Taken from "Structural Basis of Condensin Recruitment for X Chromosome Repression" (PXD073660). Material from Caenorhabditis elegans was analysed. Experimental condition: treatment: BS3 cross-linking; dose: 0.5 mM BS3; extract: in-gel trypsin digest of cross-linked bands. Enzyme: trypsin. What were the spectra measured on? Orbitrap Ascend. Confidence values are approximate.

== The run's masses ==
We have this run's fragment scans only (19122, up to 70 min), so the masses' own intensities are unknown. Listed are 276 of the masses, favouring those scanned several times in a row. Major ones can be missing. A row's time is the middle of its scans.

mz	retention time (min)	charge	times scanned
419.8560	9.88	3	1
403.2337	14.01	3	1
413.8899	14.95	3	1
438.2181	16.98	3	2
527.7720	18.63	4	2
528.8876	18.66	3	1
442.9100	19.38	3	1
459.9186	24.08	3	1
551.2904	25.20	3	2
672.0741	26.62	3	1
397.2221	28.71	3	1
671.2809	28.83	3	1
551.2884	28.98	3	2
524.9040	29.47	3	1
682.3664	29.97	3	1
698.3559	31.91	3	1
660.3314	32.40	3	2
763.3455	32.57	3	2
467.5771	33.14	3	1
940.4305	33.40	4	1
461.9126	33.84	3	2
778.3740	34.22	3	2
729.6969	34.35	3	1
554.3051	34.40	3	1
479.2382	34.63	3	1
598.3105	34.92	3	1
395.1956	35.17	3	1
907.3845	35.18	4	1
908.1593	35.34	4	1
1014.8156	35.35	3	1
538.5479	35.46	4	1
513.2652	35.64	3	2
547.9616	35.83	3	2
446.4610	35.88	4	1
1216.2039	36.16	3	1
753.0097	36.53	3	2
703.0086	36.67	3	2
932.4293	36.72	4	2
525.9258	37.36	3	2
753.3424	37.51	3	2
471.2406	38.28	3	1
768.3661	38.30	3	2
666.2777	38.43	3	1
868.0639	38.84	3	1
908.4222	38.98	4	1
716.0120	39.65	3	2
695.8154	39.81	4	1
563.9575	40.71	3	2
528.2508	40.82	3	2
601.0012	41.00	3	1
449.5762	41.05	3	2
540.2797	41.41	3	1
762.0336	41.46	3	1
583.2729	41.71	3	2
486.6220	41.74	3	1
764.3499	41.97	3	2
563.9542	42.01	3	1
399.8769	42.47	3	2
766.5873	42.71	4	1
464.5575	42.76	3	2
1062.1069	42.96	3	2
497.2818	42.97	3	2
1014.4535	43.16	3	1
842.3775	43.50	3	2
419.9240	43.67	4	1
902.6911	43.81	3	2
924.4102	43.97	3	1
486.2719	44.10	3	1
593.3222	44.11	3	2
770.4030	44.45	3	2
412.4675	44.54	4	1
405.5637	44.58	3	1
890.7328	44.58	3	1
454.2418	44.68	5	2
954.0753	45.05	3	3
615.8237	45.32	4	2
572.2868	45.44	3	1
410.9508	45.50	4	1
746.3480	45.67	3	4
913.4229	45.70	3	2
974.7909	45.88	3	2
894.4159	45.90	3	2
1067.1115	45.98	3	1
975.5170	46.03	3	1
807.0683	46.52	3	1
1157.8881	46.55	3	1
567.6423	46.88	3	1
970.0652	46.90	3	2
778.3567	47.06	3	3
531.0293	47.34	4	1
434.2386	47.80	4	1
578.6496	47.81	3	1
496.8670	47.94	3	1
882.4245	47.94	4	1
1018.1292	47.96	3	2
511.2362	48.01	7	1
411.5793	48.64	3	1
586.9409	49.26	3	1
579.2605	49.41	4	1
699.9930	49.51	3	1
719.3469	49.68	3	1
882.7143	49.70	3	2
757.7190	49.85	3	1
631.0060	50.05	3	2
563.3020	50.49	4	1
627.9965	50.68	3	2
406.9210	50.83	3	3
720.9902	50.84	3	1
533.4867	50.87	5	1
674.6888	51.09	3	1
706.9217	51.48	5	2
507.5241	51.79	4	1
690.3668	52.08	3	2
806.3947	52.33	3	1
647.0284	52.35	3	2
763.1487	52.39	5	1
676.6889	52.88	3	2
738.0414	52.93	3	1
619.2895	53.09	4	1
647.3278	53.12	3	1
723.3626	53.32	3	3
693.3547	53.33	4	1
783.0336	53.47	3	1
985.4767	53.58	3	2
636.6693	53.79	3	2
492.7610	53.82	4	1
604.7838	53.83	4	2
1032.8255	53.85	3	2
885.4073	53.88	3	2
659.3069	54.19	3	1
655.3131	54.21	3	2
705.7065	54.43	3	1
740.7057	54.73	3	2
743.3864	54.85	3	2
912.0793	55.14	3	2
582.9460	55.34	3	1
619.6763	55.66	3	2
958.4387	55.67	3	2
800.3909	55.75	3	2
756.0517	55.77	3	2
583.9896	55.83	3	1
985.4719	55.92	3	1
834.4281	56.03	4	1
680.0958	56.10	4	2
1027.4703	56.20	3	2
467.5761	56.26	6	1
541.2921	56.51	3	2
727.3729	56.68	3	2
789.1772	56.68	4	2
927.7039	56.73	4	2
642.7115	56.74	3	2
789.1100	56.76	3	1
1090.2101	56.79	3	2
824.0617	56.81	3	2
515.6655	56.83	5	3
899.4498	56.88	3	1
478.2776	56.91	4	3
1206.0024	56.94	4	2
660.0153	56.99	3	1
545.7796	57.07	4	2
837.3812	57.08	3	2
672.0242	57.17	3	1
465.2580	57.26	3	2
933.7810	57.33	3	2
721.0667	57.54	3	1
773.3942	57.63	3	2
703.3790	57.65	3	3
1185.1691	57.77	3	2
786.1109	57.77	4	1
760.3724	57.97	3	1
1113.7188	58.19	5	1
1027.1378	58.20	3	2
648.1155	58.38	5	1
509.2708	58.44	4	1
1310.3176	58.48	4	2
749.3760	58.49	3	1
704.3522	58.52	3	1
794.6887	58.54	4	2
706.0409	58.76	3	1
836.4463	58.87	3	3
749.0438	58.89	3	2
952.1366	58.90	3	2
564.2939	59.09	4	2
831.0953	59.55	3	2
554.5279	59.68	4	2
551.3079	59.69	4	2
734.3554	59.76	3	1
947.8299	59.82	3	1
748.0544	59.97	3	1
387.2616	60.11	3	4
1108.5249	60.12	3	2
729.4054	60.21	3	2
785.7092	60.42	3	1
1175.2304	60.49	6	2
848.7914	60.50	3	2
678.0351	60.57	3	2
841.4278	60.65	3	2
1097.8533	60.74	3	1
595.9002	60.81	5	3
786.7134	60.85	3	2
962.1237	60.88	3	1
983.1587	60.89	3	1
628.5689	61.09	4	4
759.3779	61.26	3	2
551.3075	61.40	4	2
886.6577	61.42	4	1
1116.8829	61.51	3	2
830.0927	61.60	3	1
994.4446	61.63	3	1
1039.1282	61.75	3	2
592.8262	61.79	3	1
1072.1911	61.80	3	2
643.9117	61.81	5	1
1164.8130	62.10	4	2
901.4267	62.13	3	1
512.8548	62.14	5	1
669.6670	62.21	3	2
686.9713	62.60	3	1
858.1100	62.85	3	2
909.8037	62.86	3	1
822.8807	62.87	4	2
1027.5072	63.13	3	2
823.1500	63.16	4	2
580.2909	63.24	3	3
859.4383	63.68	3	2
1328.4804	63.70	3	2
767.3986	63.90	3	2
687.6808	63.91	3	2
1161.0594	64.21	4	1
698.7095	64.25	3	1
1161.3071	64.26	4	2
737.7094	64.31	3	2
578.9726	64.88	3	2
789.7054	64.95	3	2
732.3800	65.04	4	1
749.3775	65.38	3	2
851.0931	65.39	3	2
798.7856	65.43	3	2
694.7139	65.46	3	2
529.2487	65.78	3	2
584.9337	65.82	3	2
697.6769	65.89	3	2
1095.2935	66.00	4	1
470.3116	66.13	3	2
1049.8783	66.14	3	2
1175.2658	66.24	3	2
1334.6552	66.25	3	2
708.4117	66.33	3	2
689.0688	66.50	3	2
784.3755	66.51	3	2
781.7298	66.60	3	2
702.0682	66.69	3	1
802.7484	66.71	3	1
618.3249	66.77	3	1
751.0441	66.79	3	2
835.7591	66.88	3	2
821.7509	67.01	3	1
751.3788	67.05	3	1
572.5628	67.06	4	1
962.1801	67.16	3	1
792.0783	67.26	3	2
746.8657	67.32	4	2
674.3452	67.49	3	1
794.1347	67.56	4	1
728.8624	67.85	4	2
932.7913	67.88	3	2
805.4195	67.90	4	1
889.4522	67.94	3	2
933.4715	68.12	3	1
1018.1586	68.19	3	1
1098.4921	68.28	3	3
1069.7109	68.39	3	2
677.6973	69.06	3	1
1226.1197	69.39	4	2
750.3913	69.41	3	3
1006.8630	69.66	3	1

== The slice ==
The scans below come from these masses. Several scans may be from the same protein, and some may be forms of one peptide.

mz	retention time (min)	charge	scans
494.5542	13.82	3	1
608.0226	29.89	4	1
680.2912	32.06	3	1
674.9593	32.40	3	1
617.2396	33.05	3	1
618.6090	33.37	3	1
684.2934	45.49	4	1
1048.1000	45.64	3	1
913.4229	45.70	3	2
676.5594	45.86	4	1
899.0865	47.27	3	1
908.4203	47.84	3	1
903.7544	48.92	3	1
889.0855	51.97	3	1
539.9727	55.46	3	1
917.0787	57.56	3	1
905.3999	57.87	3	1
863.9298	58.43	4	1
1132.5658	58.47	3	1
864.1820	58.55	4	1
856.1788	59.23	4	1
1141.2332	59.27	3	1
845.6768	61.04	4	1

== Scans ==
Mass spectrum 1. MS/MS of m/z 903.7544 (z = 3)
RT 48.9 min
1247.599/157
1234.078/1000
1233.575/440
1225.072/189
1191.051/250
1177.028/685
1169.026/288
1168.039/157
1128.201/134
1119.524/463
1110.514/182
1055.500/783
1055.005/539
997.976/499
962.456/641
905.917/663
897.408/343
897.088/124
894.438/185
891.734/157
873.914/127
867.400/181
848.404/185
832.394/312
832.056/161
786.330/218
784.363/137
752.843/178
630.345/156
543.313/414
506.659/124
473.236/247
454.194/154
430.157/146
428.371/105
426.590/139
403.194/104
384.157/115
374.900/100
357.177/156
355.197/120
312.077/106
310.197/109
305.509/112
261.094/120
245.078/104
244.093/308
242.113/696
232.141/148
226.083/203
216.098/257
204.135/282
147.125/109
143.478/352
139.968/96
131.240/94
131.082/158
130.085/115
Best candidate: S[Formyl]QLDENAIDEQESYRNM[Oxidation]VPEIGK
Conf.: speculative
Other contenders: none found
Fragment annotation: {"y2": 204.135, "y5": 543.313, "y14++": 848.404, "y15++": 905.917, "y16++": 962.456, "y17++": 997.976, "y18++": 1055.005, "y19++": 1119.524, "y20++": 1177.028, "y21++": 1233.575, "b2": 244.093, "b3": 357.177, "b7": 786.330, "y1-NH3": 130.085, "y15-CH4SO++": 873.914, "y15-NH3++": 897.408, "y19-H2O++": 1110.514, "y20-H2O++": 1168.039, "y21-NH3++": 1225.072, "b2-H2O": 226.083, "b4-H2O": 454.194, "a2": 216.098, "int(DE)": 245.078, "int(DENA)": 430.157, "y18++ isotope": 1055.500, "y21++ isotope": 1234.078}

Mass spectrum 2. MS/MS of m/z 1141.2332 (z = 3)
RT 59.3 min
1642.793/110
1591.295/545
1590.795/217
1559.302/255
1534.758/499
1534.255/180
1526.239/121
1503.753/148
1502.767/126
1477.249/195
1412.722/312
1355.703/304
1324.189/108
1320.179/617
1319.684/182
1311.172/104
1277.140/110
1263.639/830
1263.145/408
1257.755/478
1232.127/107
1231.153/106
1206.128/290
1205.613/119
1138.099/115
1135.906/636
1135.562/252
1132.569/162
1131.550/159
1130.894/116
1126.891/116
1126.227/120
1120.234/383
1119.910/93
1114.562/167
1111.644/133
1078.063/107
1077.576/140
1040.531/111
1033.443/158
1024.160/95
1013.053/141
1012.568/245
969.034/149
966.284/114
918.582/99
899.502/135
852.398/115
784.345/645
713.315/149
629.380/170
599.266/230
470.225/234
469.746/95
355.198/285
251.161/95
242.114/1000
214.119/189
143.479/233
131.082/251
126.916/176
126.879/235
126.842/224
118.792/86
Best candidate: [Delta:H(2)C(2)]-SQLDENAIDEQESYRNM[Oxidation]VPEIGKNLFLVK
Conf.: speculative
Other contenders: none found
Fragment annotation: {"y8": 918.582, "y11": 1257.755, "y11++": 629.380, "y16++": 969.034, "y17++": 1012.568, "y20++": 1205.613, "y21++": 1263.145, "y22++": 1319.684, "y26++": 1534.255, "y27++": 1590.795, "b2": 242.114, "b3": 355.198, "b4": 470.225, "b5": 599.266, "b6": 713.315, "b7": 784.345, "b17++": 1033.443, "y22-NH3++": 1311.172, "a2": 214.119, "p-CH4SO+++": 1119.910, "p-NH3+++": 1135.562, "p-NH3+++ isotope": 1135.906, "y21++ isotope": 1263.639, "y26++ isotope": 1534.758, "y27++ isotope": 1591.295}

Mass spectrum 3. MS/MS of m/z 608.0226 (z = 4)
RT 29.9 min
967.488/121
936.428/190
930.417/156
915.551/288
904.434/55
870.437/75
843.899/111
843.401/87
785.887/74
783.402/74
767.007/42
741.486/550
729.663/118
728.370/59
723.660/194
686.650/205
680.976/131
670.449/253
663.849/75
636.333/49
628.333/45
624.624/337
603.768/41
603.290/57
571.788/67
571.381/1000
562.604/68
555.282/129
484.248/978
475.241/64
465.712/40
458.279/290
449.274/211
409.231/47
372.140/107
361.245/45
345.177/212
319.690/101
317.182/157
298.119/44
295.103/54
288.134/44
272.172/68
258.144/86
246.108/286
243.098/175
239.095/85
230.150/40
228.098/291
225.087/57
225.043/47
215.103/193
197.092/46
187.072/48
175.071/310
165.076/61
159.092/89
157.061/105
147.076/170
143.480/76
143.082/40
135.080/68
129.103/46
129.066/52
Best candidate: [Acetyl]-AEEWGEDDEAIM[Oxidation]KNDTKHPR
Conf.: fair
Other contenders: none found
Fragment annotation: {"y2": 272.172, "y3": 409.231, "y5++": 319.690, "y9++": 571.788, "y10++": 628.333, "y11++": 663.849, "y12++": 728.370, "y13++": 785.887, "y14++": 843.401, "y14+++": 562.604, "y16++": 936.428, "y16+++": 624.624, "y17+++": 686.650, "y18+++": 729.663, "b2": 243.098, "b3": 372.140, "y16-CH4SO++": 904.434, "b2-H2O": 225.087, "a2": 215.103, "p-NH3++++": 603.768, "int(DTK)": 345.177, "imm. W": 159.092, "y14++ isotope": 843.899}

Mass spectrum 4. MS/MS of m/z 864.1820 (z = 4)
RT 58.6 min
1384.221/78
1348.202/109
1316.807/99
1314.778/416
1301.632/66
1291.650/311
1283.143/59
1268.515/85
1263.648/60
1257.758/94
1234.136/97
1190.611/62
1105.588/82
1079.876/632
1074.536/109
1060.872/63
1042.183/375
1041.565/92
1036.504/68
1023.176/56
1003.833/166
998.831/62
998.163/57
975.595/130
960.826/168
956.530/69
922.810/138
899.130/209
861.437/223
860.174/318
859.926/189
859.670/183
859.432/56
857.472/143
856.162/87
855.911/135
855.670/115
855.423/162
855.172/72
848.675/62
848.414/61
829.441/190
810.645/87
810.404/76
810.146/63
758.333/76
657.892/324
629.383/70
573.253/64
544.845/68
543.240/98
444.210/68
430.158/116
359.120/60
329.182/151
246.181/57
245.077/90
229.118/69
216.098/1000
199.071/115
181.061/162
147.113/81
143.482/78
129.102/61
Best candidate: no peptide assigned

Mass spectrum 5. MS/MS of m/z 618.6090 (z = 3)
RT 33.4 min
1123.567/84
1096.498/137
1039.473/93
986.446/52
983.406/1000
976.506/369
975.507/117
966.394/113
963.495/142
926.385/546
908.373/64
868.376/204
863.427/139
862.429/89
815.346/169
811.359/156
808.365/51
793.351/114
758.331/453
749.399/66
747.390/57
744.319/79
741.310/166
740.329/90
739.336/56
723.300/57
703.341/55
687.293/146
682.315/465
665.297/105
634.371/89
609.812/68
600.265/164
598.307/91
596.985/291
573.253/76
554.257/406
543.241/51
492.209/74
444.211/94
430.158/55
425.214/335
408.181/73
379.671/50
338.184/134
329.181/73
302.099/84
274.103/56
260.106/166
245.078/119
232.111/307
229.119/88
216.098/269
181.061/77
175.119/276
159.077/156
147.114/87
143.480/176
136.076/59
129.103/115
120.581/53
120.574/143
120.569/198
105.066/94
Best candidate: SQLDENAID[Carbamidomethyl]EQESYR
Conf.: tentative
Other contenders: SQLDENAIDE[Carbamidomethyl]QESYR (speculative)
Positional isomers that this scan does not fully resolve.
Fragment annotation, taking the likeliest candidate: {"y1": 175.119, "y2": 338.184, "y3": 425.214, "y4": 554.257, "y5": 682.315, "y6": 811.359, "y7": 983.406, "y7++": 492.209, "y8": 1096.498, "b2": 216.098, "b3": 329.181, "b4": 444.211, "b5": 573.253, "b6": 687.293, "b7": 758.331, "y6-H2O": 793.351, "b7-NH3": 741.310, "int(LD)": 229.119, "int(DE)": 245.078, "int(D[Carbamidomethyl]E-CO)": 274.103, "int(D[Carbamidomethyl]E)": 302.099, "int(D[Carbamidomethyl]EQ)": 430.158, "int(ID[Carbamidomethyl]EQ)": 543.241, "imm. Y": 136.076}

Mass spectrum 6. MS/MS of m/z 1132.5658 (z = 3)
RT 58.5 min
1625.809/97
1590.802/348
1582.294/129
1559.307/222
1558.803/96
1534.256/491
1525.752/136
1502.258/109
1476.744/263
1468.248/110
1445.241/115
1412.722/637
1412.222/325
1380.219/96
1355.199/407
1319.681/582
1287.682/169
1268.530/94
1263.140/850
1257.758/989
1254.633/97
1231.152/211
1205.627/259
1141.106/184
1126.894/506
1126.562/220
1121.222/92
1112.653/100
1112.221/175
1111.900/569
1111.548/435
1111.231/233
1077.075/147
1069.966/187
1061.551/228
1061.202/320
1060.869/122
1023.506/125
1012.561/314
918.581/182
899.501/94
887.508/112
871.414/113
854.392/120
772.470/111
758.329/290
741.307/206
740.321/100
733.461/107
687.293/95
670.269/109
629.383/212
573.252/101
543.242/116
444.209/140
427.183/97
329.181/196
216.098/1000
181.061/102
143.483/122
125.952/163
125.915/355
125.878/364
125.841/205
Best candidate: SQLDENAIDEQESYRNM[Oxidation]VPEIGKNLFLVK
Conf.: firm
Other contenders: none found
Fragment annotation: {"y6": 733.461, "y8": 918.581, "y11": 1257.758, "y11++": 629.383, "y15++": 887.508, "y17++": 1012.561, "y18++": 1077.075, "y19++": 1141.106, "y20++": 1205.627, "y21++": 1263.140, "y22++": 1319.681, "y23++": 1355.199, "y24++": 1412.222, "y25++": 1476.744, "y26++": 1534.256, "y27++": 1590.802, "y27+++": 1060.869, "b2": 216.098, "b3": 329.181, "b4": 444.209, "b5": 573.252, "b6": 687.293, "b7": 758.329, "b8": 871.414, "b18++": 1069.966, "y21-NH3++": 1254.633, "y22-CH4SO++": 1287.682, "y24-CH4SO++": 1380.219, "y26-CH4SO++": 1502.258, "y26-NH3++": 1525.752, "y27-CH4SO++": 1558.803, "y27-NH3++": 1582.294, "b4-NH3": 427.183, "b6-NH3": 670.269, "b7-H2O": 740.321, "b7-NH3": 741.307, "b8-NH3": 854.392, "p-CH4SO+++": 1111.231, "p-H2O+++": 1126.562, "p-NH3+++": 1126.894, "y27+++ isotope": 1061.202, "y24++ isotope": 1412.722, "y27-CH4SO++ isotope": 1559.307}

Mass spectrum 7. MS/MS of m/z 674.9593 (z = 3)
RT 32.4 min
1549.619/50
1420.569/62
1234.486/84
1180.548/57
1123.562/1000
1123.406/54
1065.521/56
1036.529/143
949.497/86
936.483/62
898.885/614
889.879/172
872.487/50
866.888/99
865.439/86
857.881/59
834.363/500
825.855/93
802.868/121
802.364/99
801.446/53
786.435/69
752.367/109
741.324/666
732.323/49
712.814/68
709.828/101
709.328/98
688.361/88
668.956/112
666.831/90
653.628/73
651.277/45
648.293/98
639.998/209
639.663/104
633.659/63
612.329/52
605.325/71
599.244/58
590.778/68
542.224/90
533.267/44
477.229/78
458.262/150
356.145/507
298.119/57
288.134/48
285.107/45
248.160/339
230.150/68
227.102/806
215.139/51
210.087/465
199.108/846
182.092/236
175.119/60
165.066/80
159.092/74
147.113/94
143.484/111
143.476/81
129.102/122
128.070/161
Best candidate: [Delta:H(2)C(2)]-AEEWGEDDEAIM[Oxidation]KNDTK
Conf.: good
Other contenders: none found
Fragment annotation: {"y1": 147.113, "y2": 248.160, "y4": 477.229, "y5": 605.325, "y6": 752.367, "y7": 865.439, "y8": 936.483, "y9": 1065.521, "y9++": 533.267, "y10": 1180.548, "y10++": 590.778, "y11++": 648.293, "y12++": 712.814, "y13++": 741.324, "y14++": 834.363, "y15++": 898.885, "b2": 227.102, "b3": 356.145, "b4": 542.224, "b5": 599.244, "y1-H2O": 129.102, "y2-H2O": 230.150, "y6-CH4SO": 688.361, "y7-CH4SO": 801.446, "y8-CH4SO": 872.487, "y13-CH4SO++": 709.328, "y13-H2O++": 732.323, "y14-CH4SO++": 802.364, "y14-NH3++": 825.855, "y15-CH4SO++": 866.888, "y15-H2O++": 889.879, "a2": 199.108, "p-CH4SO+++": 653.628, "p-H2O+++": 668.956, "imm. W": 159.092, "y13-CH4SO++ isotope": 709.828, "y14-CH4SO++ isotope": 802.868}

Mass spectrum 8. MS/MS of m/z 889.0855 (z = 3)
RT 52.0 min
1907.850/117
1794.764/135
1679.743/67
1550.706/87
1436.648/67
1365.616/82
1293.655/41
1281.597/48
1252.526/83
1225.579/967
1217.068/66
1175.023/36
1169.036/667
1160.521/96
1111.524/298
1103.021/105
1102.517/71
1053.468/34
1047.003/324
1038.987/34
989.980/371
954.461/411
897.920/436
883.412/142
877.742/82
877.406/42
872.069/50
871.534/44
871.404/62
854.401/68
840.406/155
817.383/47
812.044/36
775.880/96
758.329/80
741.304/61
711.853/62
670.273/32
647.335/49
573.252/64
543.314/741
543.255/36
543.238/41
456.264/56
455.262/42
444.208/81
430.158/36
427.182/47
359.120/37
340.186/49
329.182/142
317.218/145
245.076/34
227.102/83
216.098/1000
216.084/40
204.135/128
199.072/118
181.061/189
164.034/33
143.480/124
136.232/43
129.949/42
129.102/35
Compared with scan 6, this peptide measures about 730.44 Da lighter. Recurring here: scan 6's b2, b3, b4, b5 and b7. Moved by the same mass, divided by the ion's charge: that scan's y17++ to 647.335 (y11++ here), y18++ to 711.853 (y12++ here), y19++ to 775.880 (y13++ here), y20++ to 840.406 (y14++ here), y21++ to 897.920 (y15++ here).
Best candidate: SQLDENAIDEQESYRNMVPEIGK
Conf.: firm
Other contenders: none found
Fragment annotation: {"y2": 204.135, "y3": 317.218, "y5": 543.314, "y11": 1293.655, "y11++": 647.335, "y12++": 711.853, "y13++": 775.880, "y14++": 840.406, "y15++": 897.920, "y16++": 954.461, "y17++": 989.980, "y18++": 1047.003, "y19++": 1111.524, "y20++": 1169.036, "y21++": 1225.579, "y21+++": 817.383, "b2": 216.098, "b3": 329.182, "b4": 444.208, "b5": 573.252, "b7": 758.329, "b20++": 1175.023, "y1-H2O": 129.102, "y19-H2O++": 1102.517, "y20-NH3++": 1160.521, "y21-NH3++": 1217.068, "b2-NH3": 199.072, "b4-NH3": 427.182, "b6-NH3": 670.273, "b7-NH3": 741.304, "p-NH3+++": 883.412, "int(PE)": 227.102, "int(DE)": 245.076, "int(PEI)": 340.186, "int(DEN)": 359.120, "int(DENA)": 430.158, "y19-H2O++ isotope": 1103.021}

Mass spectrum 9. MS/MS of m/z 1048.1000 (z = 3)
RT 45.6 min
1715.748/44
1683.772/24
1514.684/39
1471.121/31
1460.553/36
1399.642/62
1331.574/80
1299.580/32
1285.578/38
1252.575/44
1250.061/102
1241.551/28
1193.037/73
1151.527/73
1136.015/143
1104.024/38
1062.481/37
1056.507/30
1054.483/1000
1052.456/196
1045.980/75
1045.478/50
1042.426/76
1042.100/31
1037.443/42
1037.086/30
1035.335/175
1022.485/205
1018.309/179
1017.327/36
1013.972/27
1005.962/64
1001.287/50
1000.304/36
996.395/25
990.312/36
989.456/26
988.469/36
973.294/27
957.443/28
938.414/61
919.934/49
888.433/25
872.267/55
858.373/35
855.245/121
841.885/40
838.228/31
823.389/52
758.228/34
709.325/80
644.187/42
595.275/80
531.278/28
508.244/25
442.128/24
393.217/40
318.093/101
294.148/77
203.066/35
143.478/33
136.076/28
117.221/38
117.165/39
Best candidate: SDDYM[Dioxidation]NNYPGDRPADFTVNDEVSDVM[Oxidation]K
Conf.: good
Other contenders: none found
Fragment annotation: {"y2": 294.148, "y3": 393.217, "y4": 508.244, "y5": 595.275, "y7": 823.389, "y8": 938.414, "y9": 1052.456, "y10": 1151.527, "y11": 1252.575, "y12": 1399.642, "y15++": 841.885, "y16++": 919.934, "y18++": 1005.962, "y19++": 1054.483, "y20++": 1136.015, "y21++": 1193.037, "y22++": 1250.061, "y23++": 1331.574, "b2": 203.066, "b3": 318.093, "b5": 644.187, "b6": 758.228, "b7": 872.267, "b8": 1035.335, "b17++": 996.395, "y5-CH4SO": 531.278, "y19-CH4SO++": 1022.485, "y19-H2O++": 1045.478, "y19-NH3++": 1045.980, "y20-CH4SO++": 1104.024, "y22-NH3++": 1241.551, "y23-CH4SO++": 1299.580, "b7-NH3": 855.245, "b8-H2O": 1017.327, "b8-NH3": 1018.309, "p-H2O+++": 1042.100, "p-NH3+++": 1042.426, "int(DYM[Dioxidation])": 442.128, "imm. Y": 136.076}

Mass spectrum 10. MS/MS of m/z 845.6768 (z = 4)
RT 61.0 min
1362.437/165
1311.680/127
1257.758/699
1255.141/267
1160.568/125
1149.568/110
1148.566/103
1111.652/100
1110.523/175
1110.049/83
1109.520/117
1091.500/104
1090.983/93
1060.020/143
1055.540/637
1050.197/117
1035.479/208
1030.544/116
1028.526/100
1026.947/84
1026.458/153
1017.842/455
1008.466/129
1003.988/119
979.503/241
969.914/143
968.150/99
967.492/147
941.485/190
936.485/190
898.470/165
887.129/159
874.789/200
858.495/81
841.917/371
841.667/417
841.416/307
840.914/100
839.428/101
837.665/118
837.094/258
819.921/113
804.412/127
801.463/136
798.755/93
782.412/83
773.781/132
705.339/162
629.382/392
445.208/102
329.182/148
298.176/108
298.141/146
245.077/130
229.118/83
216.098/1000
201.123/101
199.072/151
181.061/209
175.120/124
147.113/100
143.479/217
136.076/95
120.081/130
Relative to scan 6, the neutral mass is about 16.00 Da lighter. Recurring here: scan 6's b2, b3, y11 and y11++. Shifted by that mass, divided by the ion's charge: scan 6's y21++ to 1255.141, y22++ to 1311.680, y27+++ to 1055.540.
Best candidate: SQLDENAIDEQESYRNMVPEIGKNLFLVK
Conf.: good
Other contenders: none found
Fragment annotation: {"y1": 147.113, "y11": 1257.758, "y11++": 629.382, "y14++": 801.463, "y20+++": 798.755, "y21++": 1255.141, "y21+++": 837.094, "y22++": 1311.680, "y22+++": 874.789, "y23+++": 898.470, "y24+++": 936.485, "y25+++": 979.503, "y26+++": 1017.842, "y27+++": 1055.540, "b2": 216.098, "b3": 329.182, "b2-NH3": 199.072, "p-NH3++++": 841.416, "int(LD-CO)": 201.123, "int(LD)": 229.118, "int(DE)": 245.077, "imm. F": 120.081, "imm. Y": 136.076, "p-NH3++++ isotope": 841.667, "p-NH3++++ 2nd isotope": 841.917}

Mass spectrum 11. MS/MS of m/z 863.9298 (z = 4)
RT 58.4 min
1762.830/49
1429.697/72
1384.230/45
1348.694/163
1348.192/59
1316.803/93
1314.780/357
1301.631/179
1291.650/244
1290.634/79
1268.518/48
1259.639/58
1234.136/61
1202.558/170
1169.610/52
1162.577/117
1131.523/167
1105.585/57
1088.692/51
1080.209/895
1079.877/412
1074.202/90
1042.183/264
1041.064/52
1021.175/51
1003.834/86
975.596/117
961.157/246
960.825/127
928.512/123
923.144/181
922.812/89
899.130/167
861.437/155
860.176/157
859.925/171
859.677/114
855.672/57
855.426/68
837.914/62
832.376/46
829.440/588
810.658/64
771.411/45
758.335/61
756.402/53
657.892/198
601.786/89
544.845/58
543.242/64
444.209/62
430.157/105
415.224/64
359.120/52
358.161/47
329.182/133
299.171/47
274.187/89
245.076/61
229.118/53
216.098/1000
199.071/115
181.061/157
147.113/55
Relative to scan 6, the neutral mass is about 57.01 Da heavier. Recurring here: that scan's b2, b3, b4 and b7. Moved by the same mass, divided by the ion's charge: that scan's y8 to 975.596, y11 to 1314.780, y11++ to 657.892, y17++ to 1041.064, y18++ to 1105.585.
Best candidate: SQLDENAIDEQESYRNM[Oxidation]VPEIGK[Carbamidomethyl]NLFLVK
Conf.: fair
Other contenders: none found
Fragment annotation: {"y1": 147.113, "y8": 975.596, "y9": 1088.692, "y9++": 544.845, "y11": 1314.780, "y11++": 657.892, "y17++": 1041.064, "y18++": 1105.585, "y19++": 1169.610, "y20++": 1234.136, "y21++": 1291.650, "y21+++": 861.437, "y22++": 1348.192, "y22+++": 899.130, "y23+++": 922.812, "y24+++": 960.825, "y25+++": 1003.834, "y26+++": 1042.183, "y27+++": 1079.877, "b2": 216.098, "b3": 329.182, "b4": 444.209, "b7": 758.335, "b2-NH3": 199.071, "p-NH3++++": 859.677, "int(LD)": 229.118, "int(DE)": 245.076, "int(NAI)": 299.171, "int(LDE)": 358.161, "int(DEN)": 359.120, "int(DENA)": 430.157, "p-NH3++++ isotope": 859.925, "p-NH3++++ 2nd isotope": 860.176, "y23+++ isotope": 923.144, "y24+++ isotope": 961.157, "y27+++ isotope": 1080.209, "y22++ isotope": 1348.694}

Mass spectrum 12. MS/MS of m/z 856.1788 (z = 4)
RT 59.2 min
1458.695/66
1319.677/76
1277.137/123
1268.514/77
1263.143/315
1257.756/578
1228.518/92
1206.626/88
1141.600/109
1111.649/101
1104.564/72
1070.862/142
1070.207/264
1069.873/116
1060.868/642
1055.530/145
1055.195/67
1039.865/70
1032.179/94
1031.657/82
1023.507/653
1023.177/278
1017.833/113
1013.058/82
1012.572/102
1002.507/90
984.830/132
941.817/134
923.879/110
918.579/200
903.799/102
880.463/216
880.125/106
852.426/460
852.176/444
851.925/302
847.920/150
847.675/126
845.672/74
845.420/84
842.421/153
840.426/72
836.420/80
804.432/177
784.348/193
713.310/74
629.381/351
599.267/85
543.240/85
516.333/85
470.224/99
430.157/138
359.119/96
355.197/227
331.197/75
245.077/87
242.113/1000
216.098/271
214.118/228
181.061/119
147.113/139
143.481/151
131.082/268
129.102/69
Best candidate: [Delta:H(2)C(2)]-SQLDENAIDEQESYRNM[Oxidation]VPEIGKNLFLVK
Conf.: tentative
Other contenders: none found
Fragment annotation: {"y1": 147.113, "y8": 918.579, "y9": 1031.657, "y9++": 516.333, "y11": 1257.756, "y11++": 629.381, "y21++": 1263.143, "y21+++": 842.421, "y22++": 1319.677, "y22+++": 880.125, "y23+++": 903.799, "y24+++": 941.817, "y25+++": 984.830, "y26+++": 1023.177, "y27+++": 1060.868, "b2": 242.113, "b3": 355.197, "b4": 470.224, "b5": 599.267, "b6": 713.310, "b7": 784.348, "b25++": 1458.695, "y1-H2O": 129.102, "a2": 214.118, "p-NH3++++": 851.925, "int(DE)": 245.077, "int(DEN)": 359.119, "int(DENA)": 430.157, "p-NH3++++ isotope": 852.176, "p-NH3++++ 2nd isotope": 852.426, "y22+++ isotope": 880.463, "y26+++ isotope": 1023.507}

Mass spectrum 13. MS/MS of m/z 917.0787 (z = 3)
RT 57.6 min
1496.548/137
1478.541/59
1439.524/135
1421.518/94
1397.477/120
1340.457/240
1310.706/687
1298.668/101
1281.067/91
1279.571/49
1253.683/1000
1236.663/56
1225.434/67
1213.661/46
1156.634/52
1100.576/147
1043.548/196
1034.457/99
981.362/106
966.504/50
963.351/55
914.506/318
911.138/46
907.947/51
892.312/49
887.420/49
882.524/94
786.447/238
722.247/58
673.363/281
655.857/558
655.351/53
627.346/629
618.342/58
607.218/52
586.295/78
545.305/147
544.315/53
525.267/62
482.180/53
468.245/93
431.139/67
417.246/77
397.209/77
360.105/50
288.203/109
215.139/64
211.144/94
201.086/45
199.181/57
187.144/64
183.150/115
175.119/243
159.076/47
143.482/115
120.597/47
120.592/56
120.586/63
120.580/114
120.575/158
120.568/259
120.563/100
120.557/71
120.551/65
Best candidate: M[Oxidation]WSGEDSTAEDD[Carbamidomethyl]VPLEQIQQEIR
Conf.: tentative
Other contenders: M[Oxidation]WSGEDSTAED[Carbamidomethyl]DVPLEQIQQEIR (speculative); M[Oxidation]WSGEDSTAE[Carbamidomethyl]DDVPLEQIQQEIR (speculative); M[Oxidation]WSGEDSTAEDDVPLE[Carbamidomethyl]QIQQEIR (speculative)
Positional isomers that this scan does not fully resolve.
Fragment annotation, taking the likeliest candidate: {"y1": 175.119, "y2": 288.203, "y3": 417.246, "y4": 545.305, "y5": 673.363, "y6": 786.447, "y7": 914.506, "y8": 1043.548, "y9": 1156.634, "y10": 1253.683, "y10++": 627.346, "b5": 607.218, "b6": 722.247, "b9": 981.362, "b11": 1225.434, "b12": 1397.477, "b13": 1496.548, "y5-H2O": 655.351, "y10-NH3": 1236.663, "y10-H2O++": 618.342, "b8-H2O": 892.312, "b9-H2O": 963.351, "b13-H2O": 1478.541, "int(PL-CO)": 183.150, "int(AE)": 201.086, "int(PL)": 211.144, "int(PLEQ)": 468.245}

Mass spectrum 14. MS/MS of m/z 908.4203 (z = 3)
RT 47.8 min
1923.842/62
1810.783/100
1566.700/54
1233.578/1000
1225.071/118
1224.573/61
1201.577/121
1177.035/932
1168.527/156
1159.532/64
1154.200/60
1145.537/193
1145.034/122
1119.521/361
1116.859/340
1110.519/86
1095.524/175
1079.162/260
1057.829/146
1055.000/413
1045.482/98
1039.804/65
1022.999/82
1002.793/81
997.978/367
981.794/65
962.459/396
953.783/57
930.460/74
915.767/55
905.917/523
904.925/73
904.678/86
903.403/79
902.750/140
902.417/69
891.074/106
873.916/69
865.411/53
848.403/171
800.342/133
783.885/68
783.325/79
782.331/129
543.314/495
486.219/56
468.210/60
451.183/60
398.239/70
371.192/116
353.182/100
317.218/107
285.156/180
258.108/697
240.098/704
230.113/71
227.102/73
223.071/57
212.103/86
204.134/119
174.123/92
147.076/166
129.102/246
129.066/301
Compared with scan 8, this peptide measures about 58.00 Da heavier. Recurring here: scan 8's y2, y3 and y5.
Best candidate: [Acetyl]-SQLDENAIDEQESYRNM[Oxidation]VPEIGK
Conf.: tentative
Other contenders: none found
Fragment annotation: {"y2": 204.134, "y3": 317.218, "y5": 543.314, "y13++": 783.885, "y14++": 848.403, "y15++": 905.917, "y16++": 962.459, "y17++": 997.978, "y18++": 1055.000, "y19++": 1119.521, "y20++": 1177.035, "y21++": 1233.578, "y22+++": 865.411, "b2": 258.108, "b3": 371.192, "b4": 486.219, "b7": 800.342, "y1-H2O": 129.102, "y15-CH4SO++": 873.916, "y16-CH4SO++": 930.460, "y18-CH4SO++": 1022.999, "y19-H2O++": 1110.519, "y20-CH4SO++": 1145.034, "y20-NH3++": 1168.527, "y21-CH4SO++": 1201.577, "y21-H2O++": 1224.573, "y21-NH3++": 1225.071, "b2-H2O": 240.098, "b3-H2O": 353.182, "b4-H2O": 468.210, "b7-H2O": 782.331, "a2": 230.113, "p-H2O+++": 902.417, "p-NH3+++": 902.750, "int(PE)": 227.102, "y20-CH4SO++ isotope": 1145.537}

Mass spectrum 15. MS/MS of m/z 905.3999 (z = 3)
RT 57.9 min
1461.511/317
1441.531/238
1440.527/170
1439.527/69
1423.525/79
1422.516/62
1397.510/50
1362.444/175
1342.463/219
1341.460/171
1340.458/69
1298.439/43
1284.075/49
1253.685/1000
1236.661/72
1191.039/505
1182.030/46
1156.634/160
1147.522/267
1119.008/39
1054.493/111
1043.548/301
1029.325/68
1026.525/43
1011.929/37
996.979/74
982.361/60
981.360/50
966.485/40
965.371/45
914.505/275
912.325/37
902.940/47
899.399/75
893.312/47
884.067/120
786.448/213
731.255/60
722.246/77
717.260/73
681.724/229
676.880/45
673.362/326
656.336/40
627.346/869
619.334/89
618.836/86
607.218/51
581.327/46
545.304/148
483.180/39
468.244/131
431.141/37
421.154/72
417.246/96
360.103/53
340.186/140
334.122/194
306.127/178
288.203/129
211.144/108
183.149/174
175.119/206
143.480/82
Best candidate: M[Oxidation]WSGEDSTAEDDVPLEQIQQEIR with a sodium ion in place of a proton (+21.982 Da) (unlocalised)
Conf.: fair
Other contenders: MW[Oxidation]SGEDSTAEDDVPLEQIQQEIR with a sodium ion in place of a proton (+21.982 Da) (unlocalised) (speculative)
Positional isomers that this scan does not fully resolve.
Fragment annotation, taking the likeliest candidate: {"y1": 175.119, "y2": 288.203, "y3": 417.246, "y4": 545.304, "y5": 673.362, "y6": 786.448, "y7": 914.505, "y8": 1043.548, "y9": 1156.634, "y10": 1253.685, "y10++": 627.346, "y11++": 676.880, "y15++": 902.940, "y17++": 996.979, "y18++": 1054.493, "y19++": 1119.008, "y20++": 1147.522, "y21++": 1191.039, "y22++": 1284.075, "b2": 334.122, "b3": 421.154, "b5": 607.218, "b6": 722.246, "b9": 981.360, "b12": 1362.444, "b13": 1461.511, "y5-NH3": 656.336, "y8-NH3": 1026.525, "y10-NH3": 1236.661, "y10-NH3++": 618.836, "y21-H2O++": 1182.030, "b12-CH4SO": 1298.439, "b13-CH4SO": 1397.510, "a2": 306.127, "p-CH4SO+++": 884.067, "p-H2O+++": 899.399, "int(PL-CO)": 183.149, "int(PL)": 211.144, "int(PLE)": 340.186, "int(PLEQ)": 468.244, "int(PLEQI)": 581.327, "y10-NH3++ isotope": 619.334, "b9 isotope": 982.361}

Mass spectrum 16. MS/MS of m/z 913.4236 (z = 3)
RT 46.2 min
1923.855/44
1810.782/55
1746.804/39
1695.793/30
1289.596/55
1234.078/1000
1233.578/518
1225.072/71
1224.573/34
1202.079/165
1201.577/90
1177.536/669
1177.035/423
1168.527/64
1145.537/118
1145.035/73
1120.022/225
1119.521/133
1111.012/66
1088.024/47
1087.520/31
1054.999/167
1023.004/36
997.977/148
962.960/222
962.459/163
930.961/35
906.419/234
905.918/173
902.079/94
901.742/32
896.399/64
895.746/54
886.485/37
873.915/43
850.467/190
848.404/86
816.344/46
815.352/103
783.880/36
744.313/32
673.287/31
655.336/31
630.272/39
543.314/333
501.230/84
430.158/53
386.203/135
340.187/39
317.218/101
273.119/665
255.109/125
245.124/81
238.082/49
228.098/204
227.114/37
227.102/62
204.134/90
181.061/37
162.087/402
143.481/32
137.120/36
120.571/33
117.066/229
Compared with scan 8, this peptide measures about 73.01 Da heavier. Recurring here: that scan's y2, y3 and y5.
Best candidate: [Carbamidomethyl]-SQLDENAIDEQESYRNM[Oxidation]VPEIGK
Conf.: fair
Other contenders: none found
Fragment annotation: {"y2": 204.134, "y3": 317.218, "y5": 543.314, "y11++": 655.336, "y13++": 783.880, "y14": 1695.793, "y14++": 848.404, "y15++": 905.918, "y16++": 962.459, "y17++": 997.977, "y18++": 1054.999, "y19++": 1119.521, "y20++": 1177.035, "y21++": 1233.578, "b2": 273.119, "b3": 386.203, "b4": 501.230, "b5": 630.272, "b6": 744.313, "b7": 815.352, "y15-CH4SO++": 873.915, "y18-CH4SO++": 1023.004, "y19-CH4SO++": 1087.520, "y19-NH3++": 1111.012, "y20-CH4SO++": 1145.035, "y20-NH3++": 1168.527, "y21-CH4SO++": 1201.577, "y21-H2O++": 1224.573, "y21-NH3++": 1225.072, "b2-H2O": 255.109, "a1": 117.066, "a2": 245.124, "int(PE)": 227.102, "int(PEI)": 340.187, "int(DENA)": 430.158, "y15++ isotope": 906.419, "y16++ isotope": 962.960, "y19-CH4SO++ isotope": 1088.024, "y19++ isotope": 1120.022, "y20-CH4SO++ isotope": 1145.537, "y20++ isotope": 1177.536, "y21-CH4SO++ isotope": 1202.079, "y21++ isotope": 1234.078}

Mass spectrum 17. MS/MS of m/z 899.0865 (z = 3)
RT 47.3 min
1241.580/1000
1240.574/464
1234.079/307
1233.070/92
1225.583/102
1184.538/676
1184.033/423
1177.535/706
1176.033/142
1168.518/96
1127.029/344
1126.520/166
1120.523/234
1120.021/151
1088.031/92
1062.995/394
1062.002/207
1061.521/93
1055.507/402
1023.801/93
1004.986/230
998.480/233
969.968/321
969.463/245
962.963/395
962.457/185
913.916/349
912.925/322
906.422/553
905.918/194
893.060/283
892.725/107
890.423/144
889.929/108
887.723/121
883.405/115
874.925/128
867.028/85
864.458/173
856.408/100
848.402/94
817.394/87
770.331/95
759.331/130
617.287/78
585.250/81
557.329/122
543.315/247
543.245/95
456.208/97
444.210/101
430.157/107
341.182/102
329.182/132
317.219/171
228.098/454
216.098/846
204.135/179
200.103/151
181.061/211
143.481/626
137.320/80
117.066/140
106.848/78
Best candidate: no peptide assigned

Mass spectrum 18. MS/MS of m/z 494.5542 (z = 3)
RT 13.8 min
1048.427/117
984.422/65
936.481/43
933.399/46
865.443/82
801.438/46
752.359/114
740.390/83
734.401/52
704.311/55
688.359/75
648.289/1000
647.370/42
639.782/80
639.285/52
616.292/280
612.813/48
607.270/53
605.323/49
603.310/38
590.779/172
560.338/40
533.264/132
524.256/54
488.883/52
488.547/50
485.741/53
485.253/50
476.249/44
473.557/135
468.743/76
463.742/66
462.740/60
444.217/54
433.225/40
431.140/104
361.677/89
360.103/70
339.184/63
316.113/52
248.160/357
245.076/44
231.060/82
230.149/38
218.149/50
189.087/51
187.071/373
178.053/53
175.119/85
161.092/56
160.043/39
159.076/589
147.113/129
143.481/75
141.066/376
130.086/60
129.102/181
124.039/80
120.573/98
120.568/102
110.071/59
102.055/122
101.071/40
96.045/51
Compared with scan 7, the neutral mass is about 541.22 Da lighter. Shared peaks include scan 7's y2, y5, y6, y7, y8, y9++, y10++ and y11++.
Best candidate: GEDDEAIM[Oxidation]KNDTK
Conf.: firm
Other contenders: none found
Fragment annotation: {"y1": 147.113, "y2": 248.160, "y5": 605.323, "y6": 752.359, "y7": 865.443, "y7++": 433.225, "y8": 936.481, "y8++": 468.743, "y9++": 533.264, "y10++": 590.779, "y11++": 648.289, "b2": 187.071, "y1-H2O": 129.102, "y1-NH3": 130.086, "y2-H2O": 230.149, "y6-CH4SO": 688.359, "y9-H2O++": 524.256, "y11-CH4SO++": 616.292, "y11-H2O++": 639.285, "y11-NH3++": 639.782, "a2": 159.076, "p-H2O+++": 488.547, "int(DD)": 231.060, "int(ED)": 245.076, "int(DEA)": 316.113, "int(EDD)": 360.103, "int(DDEA)": 431.140, "imm. E": 102.055, "p-H2O+++ isotope": 488.883}

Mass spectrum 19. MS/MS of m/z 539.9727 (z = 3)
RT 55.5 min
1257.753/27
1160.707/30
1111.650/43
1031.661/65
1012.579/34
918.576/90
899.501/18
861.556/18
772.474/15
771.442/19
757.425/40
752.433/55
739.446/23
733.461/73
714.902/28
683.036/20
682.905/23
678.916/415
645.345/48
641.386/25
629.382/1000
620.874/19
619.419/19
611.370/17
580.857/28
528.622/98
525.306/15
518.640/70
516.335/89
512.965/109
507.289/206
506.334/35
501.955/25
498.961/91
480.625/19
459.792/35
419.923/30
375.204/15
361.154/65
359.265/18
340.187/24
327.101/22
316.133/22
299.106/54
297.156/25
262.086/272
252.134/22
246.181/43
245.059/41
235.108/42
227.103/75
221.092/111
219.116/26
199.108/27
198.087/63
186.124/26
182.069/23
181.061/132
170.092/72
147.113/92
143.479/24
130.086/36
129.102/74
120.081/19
Against scan 6, this peptide measures about 1777.78 Da lighter. Recurring here: scan 6's y6, y8, y11 and y11++.
Best candidate: NM[Oxidation]VPEIGKNLFLVK
Conf.: firm
Other contenders: none found
Fragment annotation: {"y1": 147.113, "y2": 246.181, "y3": 359.265, "y4": 506.334, "y5": 619.419, "y6": 733.461, "y7": 861.556, "y8": 918.576, "y8++": 459.792, "y9": 1031.661, "y9++": 516.335, "y10": 1160.707, "y10++": 580.857, "y11": 1257.753, "y11++": 629.382, "y11+++": 419.923, "y12++": 678.916, "y13++": 752.433, "y13+++": 501.955, "b2": 262.086, "b3": 361.154, "y1-H2O": 129.102, "y1-NH3": 130.086, "y11-NH3++": 620.874, "b2-CH4SO": 198.087, "b2-NH3": 245.059, "b3-CH4SO": 297.156, "p-CH4SO+++": 518.640, "int(GK)": 186.124, "int(PE-CO)": 199.108, "int(PE)": 227.103, "int(PEI)": 340.187, "int(NLF)": 375.204, "int(PEIGK)": 525.306, "imm. F": 120.081}

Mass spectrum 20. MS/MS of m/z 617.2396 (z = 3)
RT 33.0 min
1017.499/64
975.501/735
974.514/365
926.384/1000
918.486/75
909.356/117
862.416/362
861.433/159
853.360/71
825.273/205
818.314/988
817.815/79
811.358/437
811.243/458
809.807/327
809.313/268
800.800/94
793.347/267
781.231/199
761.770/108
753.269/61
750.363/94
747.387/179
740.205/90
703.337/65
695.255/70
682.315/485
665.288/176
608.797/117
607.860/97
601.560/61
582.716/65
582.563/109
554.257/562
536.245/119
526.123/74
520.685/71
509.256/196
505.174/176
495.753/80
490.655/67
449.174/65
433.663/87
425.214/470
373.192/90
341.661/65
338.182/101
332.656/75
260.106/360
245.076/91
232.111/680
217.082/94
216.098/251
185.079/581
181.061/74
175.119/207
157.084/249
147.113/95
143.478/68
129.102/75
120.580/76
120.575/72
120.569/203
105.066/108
Best candidate: SQLDENAIDEQESYR and an iron(III) ion in place of three protons (+52.911 Da), position not fixed by the fragments
Conf.: good
Other contenders: none found
Fragment annotation: {"y1": 175.119, "y2": 338.182, "y3": 425.214, "y4": 554.257, "y5": 682.315, "y5++": 341.661, "y6": 811.358, "y7": 926.384, "y13++": 817.815, "b2": 216.098, "b6": 740.205, "b7": 811.243, "y4-H2O": 536.245, "y5-NH3": 665.288, "y5-H2O++": 332.656, "y6-H2O": 793.347, "y7-NH3": 909.356}

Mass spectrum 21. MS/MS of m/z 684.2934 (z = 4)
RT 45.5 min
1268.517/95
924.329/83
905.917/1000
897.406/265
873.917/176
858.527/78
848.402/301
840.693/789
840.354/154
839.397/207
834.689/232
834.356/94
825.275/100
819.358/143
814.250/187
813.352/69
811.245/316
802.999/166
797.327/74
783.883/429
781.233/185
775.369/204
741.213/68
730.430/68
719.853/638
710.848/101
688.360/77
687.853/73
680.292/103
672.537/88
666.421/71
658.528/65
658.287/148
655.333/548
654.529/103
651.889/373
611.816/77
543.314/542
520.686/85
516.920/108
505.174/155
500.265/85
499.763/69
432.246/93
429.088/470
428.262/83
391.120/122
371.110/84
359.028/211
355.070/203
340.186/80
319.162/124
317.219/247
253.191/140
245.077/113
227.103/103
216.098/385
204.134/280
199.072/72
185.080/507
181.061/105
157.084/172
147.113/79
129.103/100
Relative to scan 8, the neutral mass is about 68.91 Da heavier. Shared peaks include scan 8's b2, y2, y3 and y5. Moved by the same mass, divided by the ion's charge: that scan's y21+++ to 840.354.
Best candidate: SQLDENAIDEQESYRNM[Oxidation]VPEIGK plus an iron(III) ion in place of three protons (+52.911 Da), site not determined
Conf.: good
Other contenders: none found
Fragment annotation: {"y1": 147.113, "y2": 204.134, "y3": 317.219, "y5": 543.314, "y10++": 611.816, "y11++": 655.333, "y12++": 719.853, "y13++": 783.883, "y14++": 848.402, "y15++": 905.917, "y21+++": 840.354, "b2": 216.098, "b7": 811.245, "b8": 924.329, "y1-H2O": 129.103, "y12-CH4SO++": 687.853, "y12-H2O++": 710.848, "y13-NH3++": 775.369, "y14-H2O++": 839.397, "y15-CH4SO++": 873.917, "y15-NH3++": 897.406, "b2-NH3": 199.072, "int(PE)": 227.103, "int(DE)": 245.077, "int(PEI)": 340.186, "y12-CH4SO++ isotope": 688.360}

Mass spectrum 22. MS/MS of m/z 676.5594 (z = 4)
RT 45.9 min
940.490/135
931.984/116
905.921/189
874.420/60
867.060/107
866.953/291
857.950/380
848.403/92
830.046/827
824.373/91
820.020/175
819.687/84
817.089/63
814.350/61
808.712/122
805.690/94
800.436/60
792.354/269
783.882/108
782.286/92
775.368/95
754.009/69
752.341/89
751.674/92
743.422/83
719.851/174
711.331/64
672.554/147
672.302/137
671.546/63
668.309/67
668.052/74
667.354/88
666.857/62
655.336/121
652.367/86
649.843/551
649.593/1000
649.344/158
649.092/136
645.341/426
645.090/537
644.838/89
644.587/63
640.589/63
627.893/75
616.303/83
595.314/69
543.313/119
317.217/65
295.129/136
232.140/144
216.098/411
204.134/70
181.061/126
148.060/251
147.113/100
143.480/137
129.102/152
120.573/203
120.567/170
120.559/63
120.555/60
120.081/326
Relative to scan 21, the neutral mass is about 30.94 Da lighter. Shared peaks include that scan's y2, y3, y5, y11++, y12++, y13++, y14++ and y15++. Moved by the same mass, divided by the ion's charge: scan 21's y21+++ to 830.046.
Best candidate: SQLDENAIDEQESYRNM[Oxidation]VPEIGK and a sodium ion in place of a proton (+21.982 Da), position not fixed by the fragments
Conf.: good
Other contenders: none found
Fragment annotation: {"y1": 147.113, "y2": 204.134, "y3": 317.217, "y5": 543.313, "y11++": 655.336, "y12++": 719.851, "y13++": 783.882, "y14++": 848.403, "y15++": 905.921, "y19+++": 754.009, "y20+++": 792.354, "y21+++": 830.046, "b2": 216.098, "y1-H2O": 129.102, "y13-NH3++": 775.368, "p-NH3++++": 672.302, "p-NH3++++ isotope": 672.554}

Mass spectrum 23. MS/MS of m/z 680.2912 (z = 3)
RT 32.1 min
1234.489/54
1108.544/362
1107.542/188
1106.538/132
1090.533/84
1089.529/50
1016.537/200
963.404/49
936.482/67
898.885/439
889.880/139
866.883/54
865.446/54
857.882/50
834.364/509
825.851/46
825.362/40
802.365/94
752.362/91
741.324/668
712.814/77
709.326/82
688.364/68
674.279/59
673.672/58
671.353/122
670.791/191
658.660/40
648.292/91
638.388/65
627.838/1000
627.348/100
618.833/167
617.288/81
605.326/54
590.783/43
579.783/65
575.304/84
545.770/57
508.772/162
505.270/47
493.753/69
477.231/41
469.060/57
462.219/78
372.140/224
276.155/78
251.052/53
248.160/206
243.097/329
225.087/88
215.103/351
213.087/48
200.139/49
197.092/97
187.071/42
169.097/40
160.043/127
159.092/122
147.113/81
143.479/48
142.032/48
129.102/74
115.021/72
Against scan 7, the neutral mass is about 16.00 Da heavier. The peaks in common include scan 7's y7, y8, y10++, y11++, y12++, y13++, y14++ and y15++. Moved by the same mass: scan 7's b2 to 243.097, b3 to 372.140.
Best candidate: [Acetyl]-AEEWGEDDEAIM[Oxidation]KNDTK
Conf.: fair
Other contenders: none found
Fragment annotation: {"y1": 147.113, "y2": 248.160, "y4": 477.231, "y5": 605.326, "y6": 752.362, "y7": 865.446, "y8": 936.482, "y10++": 590.783, "y11++": 648.292, "y12++": 712.814, "y13++": 741.324, "y14++": 834.364, "y15++": 898.885, "y16++": 963.404, "b2": 243.097, "b3": 372.140, "y1-H2O": 129.102, "y6-CH4SO": 688.364, "y13-CH4SO++": 709.326, "y14-CH4SO++": 802.365, "y14-H2O++": 825.362, "y14-NH3++": 825.851, "y15-CH4SO++": 866.883, "y15-H2O++": 889.880, "b2-H2O": 225.087, "a2": 215.103, "p-H2O+++": 674.279, "int(GE)": 187.071, "imm. W": 159.092}

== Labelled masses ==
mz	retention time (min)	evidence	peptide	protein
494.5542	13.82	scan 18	GEDDEAIM[Oxidation]KNDTK	dpy-26
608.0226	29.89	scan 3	[Acetyl]-AEEWGEDDEAIM[Oxidation]KNDTKHPR (uncertain)	dpy-26, if the peptide is right
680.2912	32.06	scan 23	[Acetyl]-AEEWGEDDEAIM[Oxidation]KNDTK (uncertain)	dpy-26, if the peptide is right
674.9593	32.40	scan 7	[Delta:H(2)C(2)]-AEEWGEDDEAIM[Oxidation]KNDTK	dpy-26
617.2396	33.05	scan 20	SQLDENAIDEQESYR and an iron(III) ion in place of three protons (+52.911 Da), position not fixed by the fragments	dpy-26
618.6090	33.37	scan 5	SQLDENAID[Carbamidomethyl]EQESYR (uncertain)	dpy-26, if the peptide is right
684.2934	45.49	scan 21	SQLDENAIDEQESYRNM[Oxidation]VPEIGK plus an iron(III) ion in place of three protons (+52.911 Da), site not determined	dpy-26
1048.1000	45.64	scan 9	SDDYM[Dioxidation]NNYPGDRPADFTVNDEVSDVM[Oxidation]K	dpy-26
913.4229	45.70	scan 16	[Carbamidomethyl]-SQLDENAIDEQESYRNM[Oxidation]VPEIGK (uncertain)	dpy-26, if the peptide is right
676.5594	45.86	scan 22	SQLDENAIDEQESYRNM[Oxidation]VPEIGK, carrying a sodium ion in place of a proton (+21.982 Da) at an undetermined site	dpy-26
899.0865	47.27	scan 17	not assigned	-
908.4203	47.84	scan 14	[Acetyl]-SQLDENAIDEQESYRNM[Oxidation]VPEIGK (uncertain)	dpy-26, if the peptide is right
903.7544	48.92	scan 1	S[Formyl]QLDENAIDEQESYRNM[Oxidation]VPEIGK (only a guess)	dpy-26, if the peptide is right
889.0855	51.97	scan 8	SQLDENAIDEQESYRNMVPEIGK	dpy-26
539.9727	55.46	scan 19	NM[Oxidation]VPEIGKNLFLVK	dpy-26
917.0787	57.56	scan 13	M[Oxidation]WSGEDSTAEDD[Carbamidomethyl]VPLEQIQQEIR (only a guess)	dpy-26, if the peptide is right
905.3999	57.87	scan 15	M[Oxidation]WSGEDSTAEDDVPLEQIQQEIR plus a sodium ion in place of a proton (+21.982 Da), site not determined (site uncertain)	dpy-26
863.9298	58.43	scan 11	SQLDENAIDEQESYRNM[Oxidation]VPEIGK[Carbamidomethyl]NLFLVK (uncertain)	dpy-26, if the peptide is right
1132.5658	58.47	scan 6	SQLDENAIDEQESYRNM[Oxidation]VPEIGKNLFLVK	dpy-26
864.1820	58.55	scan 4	not assigned	-
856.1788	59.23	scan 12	[Delta:H(2)C(2)]-SQLDENAIDEQESYRNM[Oxidation]VPEIGKNLFLVK (only a guess)	dpy-26, if the peptide is right
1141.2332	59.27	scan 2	[Delta:H(2)C(2)]-SQLDENAIDEQESYRNM[Oxidation]VPEIGKNLFLVK (only a guess)	dpy-26, if the peptide is right
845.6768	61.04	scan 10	SQLDENAIDEQESYRNMVPEIGKNLFLVK	dpy-26

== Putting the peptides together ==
- Scans 6, 7, 8, 9, 10, 15, 18, 19, 20, 21 and 22: 8 peptides of Condensin complex subunit dpy-26 (dpy-26, G5EGE9). These scans cover residues 505-521 and 554-632 of its 1263 residues. Scans 1, 2, 3, 5, 11, 12, 13, 14, 16 and 23 may belong here too.